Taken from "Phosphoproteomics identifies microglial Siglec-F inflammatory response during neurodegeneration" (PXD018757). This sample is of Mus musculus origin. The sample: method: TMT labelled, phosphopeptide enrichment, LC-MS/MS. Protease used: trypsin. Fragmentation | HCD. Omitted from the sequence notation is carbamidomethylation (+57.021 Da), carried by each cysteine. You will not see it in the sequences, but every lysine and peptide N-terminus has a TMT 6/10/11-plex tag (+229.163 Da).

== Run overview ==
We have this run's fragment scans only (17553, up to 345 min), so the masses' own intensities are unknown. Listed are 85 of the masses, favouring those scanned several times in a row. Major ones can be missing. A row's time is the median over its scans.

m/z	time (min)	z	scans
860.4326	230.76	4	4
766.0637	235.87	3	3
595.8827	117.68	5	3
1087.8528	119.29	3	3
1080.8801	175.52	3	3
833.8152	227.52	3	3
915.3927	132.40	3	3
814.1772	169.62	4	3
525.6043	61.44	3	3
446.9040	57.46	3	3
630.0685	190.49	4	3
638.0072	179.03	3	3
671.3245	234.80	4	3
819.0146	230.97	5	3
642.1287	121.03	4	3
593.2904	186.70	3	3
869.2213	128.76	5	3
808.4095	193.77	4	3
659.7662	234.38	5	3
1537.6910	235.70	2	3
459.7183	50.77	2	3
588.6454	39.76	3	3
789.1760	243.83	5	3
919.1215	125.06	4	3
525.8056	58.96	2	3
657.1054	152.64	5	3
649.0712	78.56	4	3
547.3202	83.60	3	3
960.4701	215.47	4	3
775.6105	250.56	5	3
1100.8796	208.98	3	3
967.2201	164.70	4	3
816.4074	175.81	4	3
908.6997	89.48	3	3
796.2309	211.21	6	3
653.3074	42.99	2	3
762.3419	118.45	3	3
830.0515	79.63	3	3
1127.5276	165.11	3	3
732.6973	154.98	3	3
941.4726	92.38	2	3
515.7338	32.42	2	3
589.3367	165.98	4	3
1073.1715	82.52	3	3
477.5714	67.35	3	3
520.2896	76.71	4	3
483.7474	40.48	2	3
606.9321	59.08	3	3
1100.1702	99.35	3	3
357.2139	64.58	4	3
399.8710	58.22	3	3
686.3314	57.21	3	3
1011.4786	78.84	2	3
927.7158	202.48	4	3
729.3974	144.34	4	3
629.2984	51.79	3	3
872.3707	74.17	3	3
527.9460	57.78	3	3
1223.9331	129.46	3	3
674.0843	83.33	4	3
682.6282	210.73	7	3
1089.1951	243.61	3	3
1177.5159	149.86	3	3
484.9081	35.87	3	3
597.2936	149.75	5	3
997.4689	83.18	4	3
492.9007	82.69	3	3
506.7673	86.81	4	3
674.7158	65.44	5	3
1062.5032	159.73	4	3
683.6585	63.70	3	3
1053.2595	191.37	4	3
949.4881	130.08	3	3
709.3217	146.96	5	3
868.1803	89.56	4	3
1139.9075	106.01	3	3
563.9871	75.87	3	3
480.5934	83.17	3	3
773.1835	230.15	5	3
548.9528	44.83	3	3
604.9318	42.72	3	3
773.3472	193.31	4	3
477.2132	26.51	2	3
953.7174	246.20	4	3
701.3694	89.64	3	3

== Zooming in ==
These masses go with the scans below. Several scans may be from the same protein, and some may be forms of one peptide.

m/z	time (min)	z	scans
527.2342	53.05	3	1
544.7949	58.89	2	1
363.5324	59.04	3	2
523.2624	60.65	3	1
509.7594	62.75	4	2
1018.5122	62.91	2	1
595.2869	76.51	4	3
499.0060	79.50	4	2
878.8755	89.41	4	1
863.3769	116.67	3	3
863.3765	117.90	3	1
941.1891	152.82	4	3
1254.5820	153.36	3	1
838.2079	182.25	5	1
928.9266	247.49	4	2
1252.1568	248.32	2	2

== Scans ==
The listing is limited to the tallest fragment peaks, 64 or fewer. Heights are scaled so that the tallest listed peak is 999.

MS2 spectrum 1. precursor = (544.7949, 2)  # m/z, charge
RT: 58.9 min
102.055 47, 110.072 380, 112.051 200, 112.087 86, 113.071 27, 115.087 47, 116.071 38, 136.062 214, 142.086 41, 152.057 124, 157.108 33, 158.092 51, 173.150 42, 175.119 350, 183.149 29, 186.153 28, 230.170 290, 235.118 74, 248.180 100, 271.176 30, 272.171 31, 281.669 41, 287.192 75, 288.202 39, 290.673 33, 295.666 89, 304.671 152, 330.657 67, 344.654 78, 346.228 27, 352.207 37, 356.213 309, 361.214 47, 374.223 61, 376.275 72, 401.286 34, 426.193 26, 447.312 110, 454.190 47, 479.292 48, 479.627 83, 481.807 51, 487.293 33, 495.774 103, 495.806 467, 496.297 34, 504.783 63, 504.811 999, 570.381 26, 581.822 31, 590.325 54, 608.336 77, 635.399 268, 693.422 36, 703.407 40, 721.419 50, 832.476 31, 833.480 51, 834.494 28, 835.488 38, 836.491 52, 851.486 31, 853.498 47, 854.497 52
Explained peaks: 175.12 = y1 +R | 288.20 = y2 +L | 401.29 = y3 +L | 635.40 = y5 +PH | 287.19 = b1 +G | 454.19 = b2 +S(ph) | 344.65 = b4(2+) +PH | 157.11 = y1-H2O | 158.09 = y1-NH3 | 271.18 = y2-NH3 | 356.21 = b2-H3PO4 | 590.33 = b4-H3PO4 | 295.67 = b4-H3PO4(2+) | 703.41 = b5-H3PO4 | 352.21 = b5-H3PO4(2+) | 426.19 = a2 | 495.81 = p-H3PO4(2+) | 110.07 = imm. H | 112.09 = imm. R-NH3 | 230.17 = intact tag
First choice: GS(ph)PHLLR
Estimated confidence: 0.99
Runners-up: nothing close

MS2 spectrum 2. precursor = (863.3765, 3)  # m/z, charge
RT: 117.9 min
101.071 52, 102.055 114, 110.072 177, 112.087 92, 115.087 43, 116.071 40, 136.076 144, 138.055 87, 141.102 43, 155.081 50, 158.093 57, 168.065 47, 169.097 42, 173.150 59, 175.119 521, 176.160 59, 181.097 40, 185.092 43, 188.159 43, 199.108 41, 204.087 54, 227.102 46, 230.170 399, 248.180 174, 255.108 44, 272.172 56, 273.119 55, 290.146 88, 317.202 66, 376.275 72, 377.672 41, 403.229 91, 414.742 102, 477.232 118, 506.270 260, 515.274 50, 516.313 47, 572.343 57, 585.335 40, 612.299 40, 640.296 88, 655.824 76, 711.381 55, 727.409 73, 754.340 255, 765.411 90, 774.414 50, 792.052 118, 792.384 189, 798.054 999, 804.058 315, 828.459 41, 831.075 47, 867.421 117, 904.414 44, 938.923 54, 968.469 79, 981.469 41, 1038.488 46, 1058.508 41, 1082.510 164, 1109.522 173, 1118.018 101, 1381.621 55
Explained peaks: 175.12 = y1 +R | 290.15 = y2 +D | 403.23 = y3 +L | 516.31 = y4 +L | 317.20 = b1 +S | 477.23 = b2 +C | 640.30 = b3 +Y | 754.34 = b4 +N | 867.42 = b5 +L | 968.47 = b6 +T | 1082.51 = b7 +N | 1381.62 = b10 +PSD | 158.09 = y1-NH3 | 273.12 = y2-NH3 | 585.34 = y5-H3PO4 | 904.41 = b15-H3PO4(2+) | 612.30 = a3 | 112.09 = imm. R-NH3 | 136.08 = imm. Y | 230.17 = intact tag
First choice: SCYNLTNPSDSGRGS(ph)S(ph)LLDR
Estimated confidence: 0.60
Runners-up: SCYNLTNPSDS(ph)GRGSS(ph)LLDR, 0.20; SCYNLTNPS(ph)DSGRGSS(ph)LLDR, 0.15
Same sequence; the site is what is uncertain.

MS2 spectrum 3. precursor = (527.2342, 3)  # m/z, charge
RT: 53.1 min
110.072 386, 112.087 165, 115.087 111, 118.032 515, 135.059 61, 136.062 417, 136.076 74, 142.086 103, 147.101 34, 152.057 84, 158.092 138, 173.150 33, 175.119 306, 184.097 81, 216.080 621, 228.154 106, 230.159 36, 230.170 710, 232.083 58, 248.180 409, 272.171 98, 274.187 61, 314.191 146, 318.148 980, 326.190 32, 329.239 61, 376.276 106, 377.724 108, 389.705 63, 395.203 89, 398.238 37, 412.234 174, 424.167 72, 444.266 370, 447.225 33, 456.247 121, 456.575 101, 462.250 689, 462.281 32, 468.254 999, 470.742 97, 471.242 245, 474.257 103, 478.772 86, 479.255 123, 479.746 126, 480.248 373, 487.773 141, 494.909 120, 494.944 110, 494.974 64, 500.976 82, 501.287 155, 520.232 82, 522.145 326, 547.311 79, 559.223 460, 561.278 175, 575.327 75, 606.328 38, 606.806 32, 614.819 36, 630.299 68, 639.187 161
Explained peaks: 175.12 = y1 +R | 395.20 = y3 +YG | 329.24 = b1 +V | 444.27 = b2 +D | 501.29 = b3 +G | 377.72 = b5(2+) +PR | 158.09 = y1-NH3 | 561.28 = y5-H3PO4 | 412.23 = b6-H3PO4(2+) | 112.09 = imm. R-NH3 | 136.08 = imm. Y | 230.17 = intact tag
First choice: VDGPRS(ph)PS(ph)YGR
Estimated confidence: 0.90
Runners-up: nothing close

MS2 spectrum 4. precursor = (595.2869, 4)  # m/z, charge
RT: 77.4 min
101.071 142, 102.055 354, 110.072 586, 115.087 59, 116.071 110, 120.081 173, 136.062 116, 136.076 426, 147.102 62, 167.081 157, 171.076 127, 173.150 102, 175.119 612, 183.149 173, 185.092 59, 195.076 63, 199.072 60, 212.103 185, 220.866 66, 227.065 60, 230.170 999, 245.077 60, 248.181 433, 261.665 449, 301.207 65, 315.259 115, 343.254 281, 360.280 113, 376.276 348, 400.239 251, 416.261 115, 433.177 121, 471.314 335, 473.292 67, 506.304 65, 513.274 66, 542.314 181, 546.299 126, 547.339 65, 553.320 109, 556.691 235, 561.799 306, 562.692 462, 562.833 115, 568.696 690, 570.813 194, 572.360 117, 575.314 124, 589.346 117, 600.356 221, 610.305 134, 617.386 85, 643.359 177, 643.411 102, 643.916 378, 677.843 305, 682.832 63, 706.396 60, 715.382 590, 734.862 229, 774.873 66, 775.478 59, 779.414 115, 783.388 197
Explained peaks: 175.12 = y1 +R | 513.27 = y8(2+) | 561.80 = y9(2+) +P | 343.25 = b1 +L | 471.31 = b2 +Q | 600.36 = b3 +E | 715.38 = b4 +D | 677.84 = y11-H3PO4(2+) | 734.86 = y12-H3PO4(2+) | 783.39 = y13-H3PO4(2+) | 315.26 = a1 | 572.36 = a3 | 101.07 = imm. Q | 102.06 = imm. E | 110.07 = imm. H | 120.08 = imm. F | 136.08 = imm. Y | 230.17 = intact tag
First choice: LQEDPNYS(ph)PQRFPNAHR
Estimated confidence: 0.99
Runners-up: nothing close

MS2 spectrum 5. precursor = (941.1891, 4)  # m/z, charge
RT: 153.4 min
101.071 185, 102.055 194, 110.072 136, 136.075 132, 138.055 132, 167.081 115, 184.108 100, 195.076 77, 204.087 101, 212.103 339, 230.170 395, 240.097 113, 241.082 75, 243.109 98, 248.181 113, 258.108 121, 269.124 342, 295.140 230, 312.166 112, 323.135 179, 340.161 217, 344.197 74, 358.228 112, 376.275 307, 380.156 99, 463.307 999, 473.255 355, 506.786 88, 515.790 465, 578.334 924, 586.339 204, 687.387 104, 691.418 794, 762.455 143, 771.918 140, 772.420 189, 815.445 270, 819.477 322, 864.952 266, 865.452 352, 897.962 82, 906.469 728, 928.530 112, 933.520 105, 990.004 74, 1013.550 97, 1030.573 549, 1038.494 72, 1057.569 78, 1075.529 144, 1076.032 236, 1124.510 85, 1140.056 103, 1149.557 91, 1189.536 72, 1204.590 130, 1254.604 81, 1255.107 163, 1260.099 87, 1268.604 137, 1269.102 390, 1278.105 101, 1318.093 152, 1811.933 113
Explained peaks: 376.28 = y1 +K | 463.31 = y2 +S | 578.33 = y3 +D | 691.42 = y4 +L | 762.46 = y5 +A | 819.48 = y6 +G | 933.52 = y7 +N | 1030.57 = y8 +P | 515.79 = y8(2+) | 358.23 = b1 +Q | 473.26 = b2 +D | 586.34 = b3 +I | 687.39 = b4 +T | 815.45 = b5 +Q | 928.53 = b6 +L | 1057.57 = b7 +E | 771.92 = b11(2+) | 864.95 = b13(2+) +AD | 1013.55 = y8-NH3 | 506.79 = y8-H2O(2+) | 1811.93 = b14-H3PO4 | 906.47 = b14-H3PO4(2+) | 1038.49 = b16-H3PO4(2+) | 1124.51 = b18-H3PO4(2+) | 184.11 = internal PN-CO | 212.10 = internal PN | 240.10 = internal EQ-H2O | 243.11 = internal NGA | 258.11 = internal EQ | 269.12 = internal PNG | 340.16 = internal PNGA | 101.07 = imm. Q | 102.06 = imm. E | 230.17 = intact tag | 772.42 = b11(2+) isotope | 865.45 = b13(2+) isotope
First choice: QDITQLEESIRADT(ph)PS(ph)GDEQEPNGALDSK
Estimated confidence: 0.98
Runners-up: nothing close

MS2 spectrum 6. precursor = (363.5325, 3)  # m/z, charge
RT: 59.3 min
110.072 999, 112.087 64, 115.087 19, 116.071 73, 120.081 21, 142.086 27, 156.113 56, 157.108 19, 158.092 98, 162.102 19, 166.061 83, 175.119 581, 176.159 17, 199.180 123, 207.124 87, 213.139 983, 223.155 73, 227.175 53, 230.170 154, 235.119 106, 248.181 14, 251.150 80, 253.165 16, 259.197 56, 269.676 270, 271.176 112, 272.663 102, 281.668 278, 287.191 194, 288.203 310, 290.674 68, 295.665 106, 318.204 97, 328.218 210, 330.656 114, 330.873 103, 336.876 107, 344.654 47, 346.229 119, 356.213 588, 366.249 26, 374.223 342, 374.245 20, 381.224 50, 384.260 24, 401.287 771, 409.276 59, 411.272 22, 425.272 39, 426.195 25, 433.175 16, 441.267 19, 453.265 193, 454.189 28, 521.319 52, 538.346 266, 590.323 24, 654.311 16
The same neutral mass as scan 1, in a different charge state and at about the same time. Recurring here: scan 1's b1, b2, b4(2+), y1, y2 and y3.
Explained peaks: 175.12 = y1 +R | 288.20 = y2 +L | 401.29 = y3 +L | 538.35 = y4 +H | 269.68 = y4(2+) | 318.20 = y5(2+) +P | 287.19 = b1 +G | 454.19 = b2 +S(ph) | 344.65 = b4(2+) +PH | 157.11 = y1-H2O | 158.09 = y1-NH3 | 271.18 = y2-NH3 | 384.26 = y3-NH3 | 521.32 = y4-NH3 | 356.21 = b2-H3PO4 | 453.27 = b3-H3PO4 | 590.32 = b4-H3PO4 | 295.67 = b4-H3PO4(2+) | 259.20 = a1 | 426.20 = a2 | 330.87 = p-H3PO4(3+) | 199.18 = internal LL-CO | 207.12 = internal PH-CO | 223.16 = internal HL-CO | 227.18 = internal LL | 235.12 = internal PH | 251.15 = internal HL | 110.07 = imm. H | 112.09 = imm. R-NH3 | 230.17 = intact tag
First choice: GS(ph)PHLLR
Estimated confidence: 0.99
Runners-up: nothing close

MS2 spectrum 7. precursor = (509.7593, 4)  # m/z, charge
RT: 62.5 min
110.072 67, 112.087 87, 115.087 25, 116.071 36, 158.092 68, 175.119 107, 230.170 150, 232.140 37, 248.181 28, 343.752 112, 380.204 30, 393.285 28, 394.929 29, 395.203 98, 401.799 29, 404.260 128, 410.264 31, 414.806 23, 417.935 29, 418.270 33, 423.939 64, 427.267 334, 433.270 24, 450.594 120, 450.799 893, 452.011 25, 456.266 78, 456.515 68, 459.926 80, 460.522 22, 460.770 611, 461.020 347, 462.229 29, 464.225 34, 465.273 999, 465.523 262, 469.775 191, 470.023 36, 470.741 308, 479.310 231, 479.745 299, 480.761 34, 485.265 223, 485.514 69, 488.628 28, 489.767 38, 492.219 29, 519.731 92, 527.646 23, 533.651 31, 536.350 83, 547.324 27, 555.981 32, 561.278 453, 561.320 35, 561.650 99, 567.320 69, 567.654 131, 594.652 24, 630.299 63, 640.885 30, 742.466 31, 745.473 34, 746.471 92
Explained peaks: 175.12 = y1 +R | 232.14 = y2 +G | 395.20 = y3 +Y | 343.75 = b2(2+) +VK | 393.29 = b3(2+) +V | 450.80 = b4(2+) +D | 479.31 = b5(2+) +G | 404.26 = b7(3+) +PR | 459.93 = b8(3+) +S(ph) | 158.09 = y1-NH3 | 464.23 = y4-H3PO4 | 561.28 = y5-H3PO4 | 519.73 = y9-H3PO4(2+) | 485.27 = p-H3PO4(4+) | 112.09 = imm. R-NH3 | 230.17 = intact tag | 485.51 = p-H3PO4(4+) isotope
First choice: VKVDGPRS(ph)PS(ph)YGR
Estimated confidence: 0.99
Runners-up: nothing close

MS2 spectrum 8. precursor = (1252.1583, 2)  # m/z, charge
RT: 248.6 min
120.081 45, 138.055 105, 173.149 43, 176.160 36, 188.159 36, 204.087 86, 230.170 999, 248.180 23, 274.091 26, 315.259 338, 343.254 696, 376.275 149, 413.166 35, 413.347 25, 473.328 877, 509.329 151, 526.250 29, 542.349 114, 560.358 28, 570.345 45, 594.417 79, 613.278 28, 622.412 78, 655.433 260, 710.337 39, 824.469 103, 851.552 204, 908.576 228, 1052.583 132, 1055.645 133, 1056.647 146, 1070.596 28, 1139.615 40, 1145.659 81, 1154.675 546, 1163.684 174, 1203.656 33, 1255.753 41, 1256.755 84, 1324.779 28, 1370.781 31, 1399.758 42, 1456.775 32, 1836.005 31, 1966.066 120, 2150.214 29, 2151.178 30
Explained peaks: 376.28 = y1 +K | 473.33 = y2 +P | 560.36 = y3 +S | 343.25 = b1 +I | 542.35 = y3-H2O | 1052.58 = y7-H2O | 315.26 = a1 | 230.17 = intact tag
First choice: IRWTHLS(ph)TEMELHSPK
Estimated confidence: 0.30
Runners-up: IRWT(ph)HLSTEMELHSPK, 0.20; IRWTHLST(ph)EMELHSPK, 0.10
Same sequence; the site is what is uncertain.

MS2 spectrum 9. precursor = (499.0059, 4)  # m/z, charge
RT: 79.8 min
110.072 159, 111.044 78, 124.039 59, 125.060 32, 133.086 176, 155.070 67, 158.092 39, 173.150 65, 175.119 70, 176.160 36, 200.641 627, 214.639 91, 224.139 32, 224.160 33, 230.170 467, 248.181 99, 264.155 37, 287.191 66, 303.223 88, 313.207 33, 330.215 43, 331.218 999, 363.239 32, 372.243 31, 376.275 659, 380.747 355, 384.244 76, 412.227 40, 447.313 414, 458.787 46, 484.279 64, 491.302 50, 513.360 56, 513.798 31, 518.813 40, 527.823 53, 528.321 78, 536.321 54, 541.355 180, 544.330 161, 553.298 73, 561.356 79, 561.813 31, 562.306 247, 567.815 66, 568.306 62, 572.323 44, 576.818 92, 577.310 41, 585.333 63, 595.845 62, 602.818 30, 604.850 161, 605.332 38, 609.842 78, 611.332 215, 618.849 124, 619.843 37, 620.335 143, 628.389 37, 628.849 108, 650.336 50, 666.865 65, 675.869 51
Explained peaks: 376.28 = y1 +K | 447.31 = y2 +A | 224.16 = y2(2+) | 561.36 = y3 +N | 331.22 = b1 +T | 541.36 = b3 +PL | 628.39 = b4 +S | 544.33 = y3-NH3 | 484.28 = b7-H3PO4(2+) | 303.22 = a1 | 513.36 = a3 | 230.17 = intact tag
First choice: TPLSNS(ph)RSS(ph)LNAK
Estimated confidence: 0.40
Runners-up: TPLSNS(ph)RS(ph)SLNAK, 0.35; TPLSNSRS(ph)S(ph)LNAK, 0.10; TPLS(ph)NSRSS(ph)LNAK, 0.05
Same sequence; the site is what is uncertain.

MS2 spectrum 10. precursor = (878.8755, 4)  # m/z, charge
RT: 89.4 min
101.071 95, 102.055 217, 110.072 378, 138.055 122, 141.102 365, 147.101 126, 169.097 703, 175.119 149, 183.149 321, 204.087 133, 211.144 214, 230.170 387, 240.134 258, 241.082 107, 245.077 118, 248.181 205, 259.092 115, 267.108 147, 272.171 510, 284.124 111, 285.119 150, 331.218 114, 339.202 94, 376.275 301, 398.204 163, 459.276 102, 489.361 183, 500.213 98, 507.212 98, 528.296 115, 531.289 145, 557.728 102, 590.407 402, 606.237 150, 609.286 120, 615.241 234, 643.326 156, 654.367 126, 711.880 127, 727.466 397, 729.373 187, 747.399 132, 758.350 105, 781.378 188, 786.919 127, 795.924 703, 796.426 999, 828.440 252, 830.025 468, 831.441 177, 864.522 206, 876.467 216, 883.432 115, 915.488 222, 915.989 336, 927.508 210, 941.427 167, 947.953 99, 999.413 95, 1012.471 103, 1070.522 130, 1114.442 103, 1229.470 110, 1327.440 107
Explained peaks: 376.28 = y1 +K | 489.36 = y2 +L | 590.41 = y3 +T | 727.47 = y4 +H | 864.52 = y5 +H | 654.37 = y9(2+) | 711.88 = y10(2+) +D | 747.40 = y11(2+) +A | 795.92 = y12(2+) +P | 831.44 = y13(2+) +A | 915.49 = y15(2+) +PA | 331.22 = b1 +T | 459.28 = b2 +Q | 786.92 = y12-H2O(2+) | 528.30 = b3-H3PO4 | 643.33 = b4-H3PO4 | 758.35 = b5-H3PO4 | 1327.44 = b10-H3PO4 | 240.13 = internal PAA | 284.12 = internal PAD | 101.07 = imm. Q | 102.06 = imm. E | 110.07 = imm. H | 230.17 = intact tag | 796.43 = y12(2+) isotope | 915.99 = y15(2+) isotope
First choice: TQS(ph)DDS(ph)GDDDEEPAAPADNSELHHTLK
Estimated confidence: 0.99
Runners-up: nothing close

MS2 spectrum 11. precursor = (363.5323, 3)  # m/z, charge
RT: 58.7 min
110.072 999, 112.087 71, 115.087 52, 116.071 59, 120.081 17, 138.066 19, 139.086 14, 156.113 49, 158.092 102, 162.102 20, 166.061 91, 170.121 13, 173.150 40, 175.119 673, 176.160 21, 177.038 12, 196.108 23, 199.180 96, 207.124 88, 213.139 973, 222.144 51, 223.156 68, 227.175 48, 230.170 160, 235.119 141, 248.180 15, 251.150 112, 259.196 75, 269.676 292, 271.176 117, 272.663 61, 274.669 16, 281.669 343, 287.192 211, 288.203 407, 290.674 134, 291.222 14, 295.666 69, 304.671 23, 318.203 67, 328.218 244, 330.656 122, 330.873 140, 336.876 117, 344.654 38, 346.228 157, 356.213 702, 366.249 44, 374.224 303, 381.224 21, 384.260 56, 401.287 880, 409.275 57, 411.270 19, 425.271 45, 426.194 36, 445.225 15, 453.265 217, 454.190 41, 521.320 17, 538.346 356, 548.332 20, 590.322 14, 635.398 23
The same neutral mass as scan 1, at another charge and at about the same time. Recurring here: that scan's b1, b2, b4(2+), y1, y2, y3 and y5.
Explained peaks: 175.12 = y1 +R | 288.20 = y2 +L | 401.29 = y3 +L | 538.35 = y4 +H | 269.68 = y4(2+) | 635.40 = y5 +P | 318.20 = y5(2+) | 287.19 = b1 +G | 454.19 = b2 +S(ph) | 344.65 = b4(2+) +PH | 158.09 = y1-NH3 | 271.18 = y2-NH3 | 384.26 = y3-NH3 | 521.32 = y4-NH3 | 356.21 = b2-H3PO4 | 453.27 = b3-H3PO4 | 590.32 = b4-H3PO4 | 295.67 = b4-H3PO4(2+) | 259.20 = a1 | 426.19 = a2 | 330.87 = p-H3PO4(3+) | 199.18 = internal LL-CO | 207.12 = internal PH-CO | 223.16 = internal HL-CO | 227.18 = internal LL | 235.12 = internal PH | 251.15 = internal HL | 110.07 = imm. H | 112.09 = imm. R-NH3 | 230.17 = intact tag
First choice: GS(ph)PHLLR
Estimated confidence: 0.99
Runners-up: nothing close

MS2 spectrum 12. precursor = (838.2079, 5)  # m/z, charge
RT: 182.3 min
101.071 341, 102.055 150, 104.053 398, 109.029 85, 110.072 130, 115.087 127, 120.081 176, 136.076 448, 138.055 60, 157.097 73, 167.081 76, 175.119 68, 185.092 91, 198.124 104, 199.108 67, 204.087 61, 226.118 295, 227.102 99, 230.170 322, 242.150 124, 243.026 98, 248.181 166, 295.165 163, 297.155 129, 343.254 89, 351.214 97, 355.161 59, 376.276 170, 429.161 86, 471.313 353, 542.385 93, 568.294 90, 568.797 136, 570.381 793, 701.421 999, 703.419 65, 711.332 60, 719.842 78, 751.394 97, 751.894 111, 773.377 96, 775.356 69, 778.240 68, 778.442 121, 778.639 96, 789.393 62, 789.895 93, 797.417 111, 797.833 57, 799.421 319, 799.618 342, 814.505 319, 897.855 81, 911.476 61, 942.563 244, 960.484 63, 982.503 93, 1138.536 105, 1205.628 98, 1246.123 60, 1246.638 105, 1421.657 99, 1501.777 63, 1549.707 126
Explained peaks: 295.17 = y2 +YI | 343.25 = b1 +L | 471.31 = b2 +Q | 570.38 = b3 +V | 701.42 = b4 +M | 814.51 = b5 +I | 942.56 = b6 +Q | 542.39 = a3 | 297.16 = internal PQA | 355.16 = internal PEQ | 101.07 = imm. Q | 102.06 = imm. E | 104.05 = imm. M | 136.08 = imm. Y | 230.17 = intact tag
First choice: LQVMIQPS(ph)EDIVRPENGPEQPQAGSSAS(ph)KEAYI
Estimated confidence: 0.10
Runners-up: LQVMIQPS(ph)EDIVRPENGPEQPQAGS(ph)SASKEAYI, 0.10; LQVMIQPS(ph)EDIVRPENGPEQPQAGSS(ph)ASKEAYI, 0.10; LQVMIQPSEDIVRPENGPEQPQAGS(ph)SAS(ph)KEAYI, 0.10
Same sequence; the site is what is uncertain.

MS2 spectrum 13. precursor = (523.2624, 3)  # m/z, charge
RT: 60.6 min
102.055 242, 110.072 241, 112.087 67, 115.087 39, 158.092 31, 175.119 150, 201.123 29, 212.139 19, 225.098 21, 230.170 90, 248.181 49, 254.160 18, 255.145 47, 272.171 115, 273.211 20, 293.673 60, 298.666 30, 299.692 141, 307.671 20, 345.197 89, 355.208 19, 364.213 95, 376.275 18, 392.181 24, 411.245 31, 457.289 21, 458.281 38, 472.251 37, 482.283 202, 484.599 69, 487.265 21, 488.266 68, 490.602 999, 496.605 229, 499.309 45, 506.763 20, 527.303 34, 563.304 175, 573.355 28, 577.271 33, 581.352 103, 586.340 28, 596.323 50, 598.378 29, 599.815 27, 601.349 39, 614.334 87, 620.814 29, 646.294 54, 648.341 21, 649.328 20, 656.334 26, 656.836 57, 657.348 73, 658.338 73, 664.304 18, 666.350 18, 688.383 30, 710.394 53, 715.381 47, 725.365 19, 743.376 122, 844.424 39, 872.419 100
Explained peaks: 175.12 = y1 +R | 272.17 = y2 +P | 598.38 = y6 | 299.69 = y6(2+) | 158.09 = y1-NH3 | 254.16 = y2-H2O | 255.15 = y2-NH3 | 581.35 = y6-NH3 | 872.42 = b6-H3PO4 | 599.82 = b10-H3PO4(2+) | 648.34 = b11-H3PO4(2+) | 490.60 = p-H3PO4(3+) | 110.07 = imm. H | 112.09 = imm. R-NH3 | 230.17 = intact tag
First choice: HGS(ph)VS(ph)IVVGAPR
Estimated confidence: 0.45
Runners-up: nothing close

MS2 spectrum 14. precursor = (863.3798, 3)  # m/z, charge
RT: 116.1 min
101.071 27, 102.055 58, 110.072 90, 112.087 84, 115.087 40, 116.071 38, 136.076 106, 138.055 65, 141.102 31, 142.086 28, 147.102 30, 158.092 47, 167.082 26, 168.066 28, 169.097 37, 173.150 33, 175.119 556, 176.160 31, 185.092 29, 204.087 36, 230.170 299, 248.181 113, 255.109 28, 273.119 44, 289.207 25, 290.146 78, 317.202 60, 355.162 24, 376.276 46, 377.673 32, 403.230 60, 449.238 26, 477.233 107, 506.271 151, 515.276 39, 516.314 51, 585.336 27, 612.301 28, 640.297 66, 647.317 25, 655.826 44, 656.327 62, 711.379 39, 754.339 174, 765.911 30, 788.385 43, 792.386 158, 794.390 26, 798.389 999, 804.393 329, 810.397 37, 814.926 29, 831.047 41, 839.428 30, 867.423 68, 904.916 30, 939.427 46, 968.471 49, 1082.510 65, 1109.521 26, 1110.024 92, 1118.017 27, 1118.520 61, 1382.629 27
Explained peaks: 175.12 = y1 +R | 290.15 = y2 +D | 403.23 = y3 +L | 516.31 = y4 +L | 317.20 = b1 +S | 477.23 = b2 +C | 640.30 = b3 +Y | 754.34 = b4 +N | 867.42 = b5 +L | 968.47 = b6 +T | 1082.51 = b7 +N | 158.09 = y1-NH3 | 273.12 = y2-NH3 | 585.34 = y5-H3PO4 | 515.28 = y10-H3PO4(2+) | 289.21 = a1 | 449.24 = a2 | 612.30 = a3 | 839.43 = a5 | 112.09 = imm. R-NH3 | 136.08 = imm. Y | 230.17 = intact tag
First choice: SCYNLTNPS(ph)DSGRGSS(ph)LLDR
Estimated confidence: 0.50
Runners-up: SCYNLTNPSDSGRGS(ph)S(ph)LLDR, 0.10; SCYNLTNPS(ph)DSGRGS(ph)SLLDR, 0.10; SCYNLTNPSDS(ph)GRGSS(ph)LLDR, 0.10
Same sequence; the site is what is uncertain.

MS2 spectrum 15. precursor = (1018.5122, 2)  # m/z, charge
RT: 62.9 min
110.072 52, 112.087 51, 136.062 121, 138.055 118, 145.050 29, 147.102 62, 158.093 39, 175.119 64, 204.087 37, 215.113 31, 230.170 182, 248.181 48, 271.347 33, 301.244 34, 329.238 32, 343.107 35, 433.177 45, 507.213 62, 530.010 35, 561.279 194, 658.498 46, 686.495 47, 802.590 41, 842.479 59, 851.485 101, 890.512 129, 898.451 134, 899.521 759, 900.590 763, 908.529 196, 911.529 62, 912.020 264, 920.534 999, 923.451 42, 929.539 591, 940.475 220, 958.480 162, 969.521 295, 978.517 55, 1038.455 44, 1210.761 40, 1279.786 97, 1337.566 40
Against scan 3, this peptide measures about 456.33 Da heavier. Recurring here: that scan's b1 and y1. Shifted by that mass: scan 3's b2 to 900.59 (b4 here).
Explained peaks: 175.12 = y1 +R | 329.24 = b1 +V | 686.50 = b2 +K | 900.59 = b4 +VD | 1210.76 = b7 +GPR | 158.09 = y1-NH3 | 215.11 = y2-NH3 | 561.28 = y5-H3PO4 | 1038.46 = y9-H3PO4 | 1279.79 = b8-H3PO4 | 301.24 = a1 | 658.50 = a2 | 969.52 = p-H3PO4(2+) | 112.09 = imm. R-NH3 | 230.17 = intact tag
First choice: VKVDGPRS(ph)PS(ph)YGR
Estimated confidence: 0.95
Runners-up: nothing close

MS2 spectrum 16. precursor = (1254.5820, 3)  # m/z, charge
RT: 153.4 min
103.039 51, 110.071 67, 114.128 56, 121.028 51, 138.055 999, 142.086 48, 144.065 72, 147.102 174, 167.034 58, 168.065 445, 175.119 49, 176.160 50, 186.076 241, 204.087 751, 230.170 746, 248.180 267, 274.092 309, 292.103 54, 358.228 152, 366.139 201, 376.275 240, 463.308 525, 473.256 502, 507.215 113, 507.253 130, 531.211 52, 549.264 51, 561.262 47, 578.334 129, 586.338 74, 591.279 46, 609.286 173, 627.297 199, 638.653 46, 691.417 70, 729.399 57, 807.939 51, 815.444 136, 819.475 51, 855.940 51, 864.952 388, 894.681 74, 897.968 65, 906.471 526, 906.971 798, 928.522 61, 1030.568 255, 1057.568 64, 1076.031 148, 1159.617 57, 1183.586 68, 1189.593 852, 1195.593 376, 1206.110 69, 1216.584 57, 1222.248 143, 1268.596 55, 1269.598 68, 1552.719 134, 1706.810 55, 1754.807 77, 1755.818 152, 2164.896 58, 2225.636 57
The same neutral mass as scan 5, in a different charge state and at about the same time. Shared peaks include scan 5's b7, b13(2+), y1, y2, y3, y4, y6 and y8.
Explained peaks: 376.28 = y1 +K | 463.31 = y2 +S | 578.33 = y3 +D | 691.42 = y4 +L | 819.48 = y6 +GA | 1030.57 = y8 +PN | 1159.62 = y9 +E | 358.23 = b1 +Q | 473.26 = b2 +D | 586.34 = b3 +I | 815.44 = b5 +TQ | 928.52 = b6 +L | 1057.57 = b7 +E | 864.95 = b13(2+) | 855.94 = b13-H2O(2+) | 906.47 = b14-H3PO4(2+) | 230.17 = intact tag | 906.97 = b14-H3PO4(2+) isotope
First choice: QDITQLEESIRADT(ph)PS(ph)GDEQEPNGALDSK
Estimated confidence: 0.90
Runners-up: QDITQLEES(ph)IRADTPS(ph)GDEQEPNGALDSK, 0.05
Same sequence; the site is what is uncertain.

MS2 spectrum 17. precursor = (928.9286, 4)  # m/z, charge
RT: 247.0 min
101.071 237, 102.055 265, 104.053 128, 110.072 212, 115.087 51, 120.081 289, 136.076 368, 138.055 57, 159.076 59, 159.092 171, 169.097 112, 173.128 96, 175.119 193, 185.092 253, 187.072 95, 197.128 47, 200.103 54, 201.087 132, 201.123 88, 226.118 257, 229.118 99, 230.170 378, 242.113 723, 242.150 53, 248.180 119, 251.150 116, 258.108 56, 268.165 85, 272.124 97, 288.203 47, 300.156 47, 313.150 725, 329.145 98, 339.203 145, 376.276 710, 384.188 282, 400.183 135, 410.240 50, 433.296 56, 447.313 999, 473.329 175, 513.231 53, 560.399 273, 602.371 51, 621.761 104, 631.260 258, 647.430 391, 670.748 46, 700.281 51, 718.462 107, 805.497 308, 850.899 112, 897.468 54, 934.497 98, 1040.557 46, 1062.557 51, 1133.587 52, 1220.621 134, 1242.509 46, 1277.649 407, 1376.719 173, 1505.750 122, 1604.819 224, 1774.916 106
Explained peaks: no assignments
First choice: no peptide assigned

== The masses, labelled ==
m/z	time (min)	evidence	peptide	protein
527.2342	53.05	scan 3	VDGPRS(ph)PS(ph)YGR	Srsf1
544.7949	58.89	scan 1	GS(ph)PHLLR	Tmcc2
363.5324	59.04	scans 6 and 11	GS(ph)PHLLR	Tmcc2
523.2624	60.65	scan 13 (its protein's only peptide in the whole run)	HGS(ph)VS(ph)IVVGAPR (only a guess)	Itga2b, if the peptide is right (rests on one peptide)
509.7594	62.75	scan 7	VKVDGPRS(ph)PS(ph)YGR	Srsf1
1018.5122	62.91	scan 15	VKVDGPRS(ph)PS(ph)YGR	Srsf1
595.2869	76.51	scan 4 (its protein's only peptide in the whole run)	LQEDPNYS(ph)PQRFPNAHR	Bag6 (rests on one peptide)
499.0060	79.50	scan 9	TPLSNS(ph)RSS(ph)LNAK (site uncertain)	Kcnd2
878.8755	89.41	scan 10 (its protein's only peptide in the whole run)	TQS(ph)DDS(ph)GDDDEEPAAPADNSELHHTLK	Osbp2 (rests on one peptide)
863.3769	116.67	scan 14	SCYNLTNPS(ph)DSGRGSS(ph)LLDR (site uncertain)	Ttc7b
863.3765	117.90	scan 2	SCYNLTNPSDSGRGS(ph)S(ph)LLDR (site uncertain)	Ttc7b
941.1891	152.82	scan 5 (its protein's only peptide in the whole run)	QDITQLEESIRADT(ph)PS(ph)GDEQEPNGALDSK	Srpk1 (rests on one peptide)
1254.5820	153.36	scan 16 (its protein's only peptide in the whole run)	QDITQLEESIRADT(ph)PS(ph)GDEQEPNGALDSK (site uncertain)	Srpk1 (rests on one peptide)
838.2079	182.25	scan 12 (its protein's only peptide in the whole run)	LQVMIQPS(ph)EDIVRPENGPEQPQAGSSAS(ph)KEAYI (only a guess)	Slc6a1, if the peptide is right (rests on one peptide)
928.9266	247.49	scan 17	not assigned	-
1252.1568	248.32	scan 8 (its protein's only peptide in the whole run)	IRWTHLS(ph)TEMELHSPK (only a guess)	RIKEN cDNA 1700012B09 gene (A0A087WS57), if the peptide is right (rests on one peptide)

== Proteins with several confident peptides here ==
- Scans 3, 7 and 15: 2 peptides of Serine/arginine-rich splicing factor 1 (Srsf1, Q6PDM2). These scans cover residues 192-204 of its 248 residues.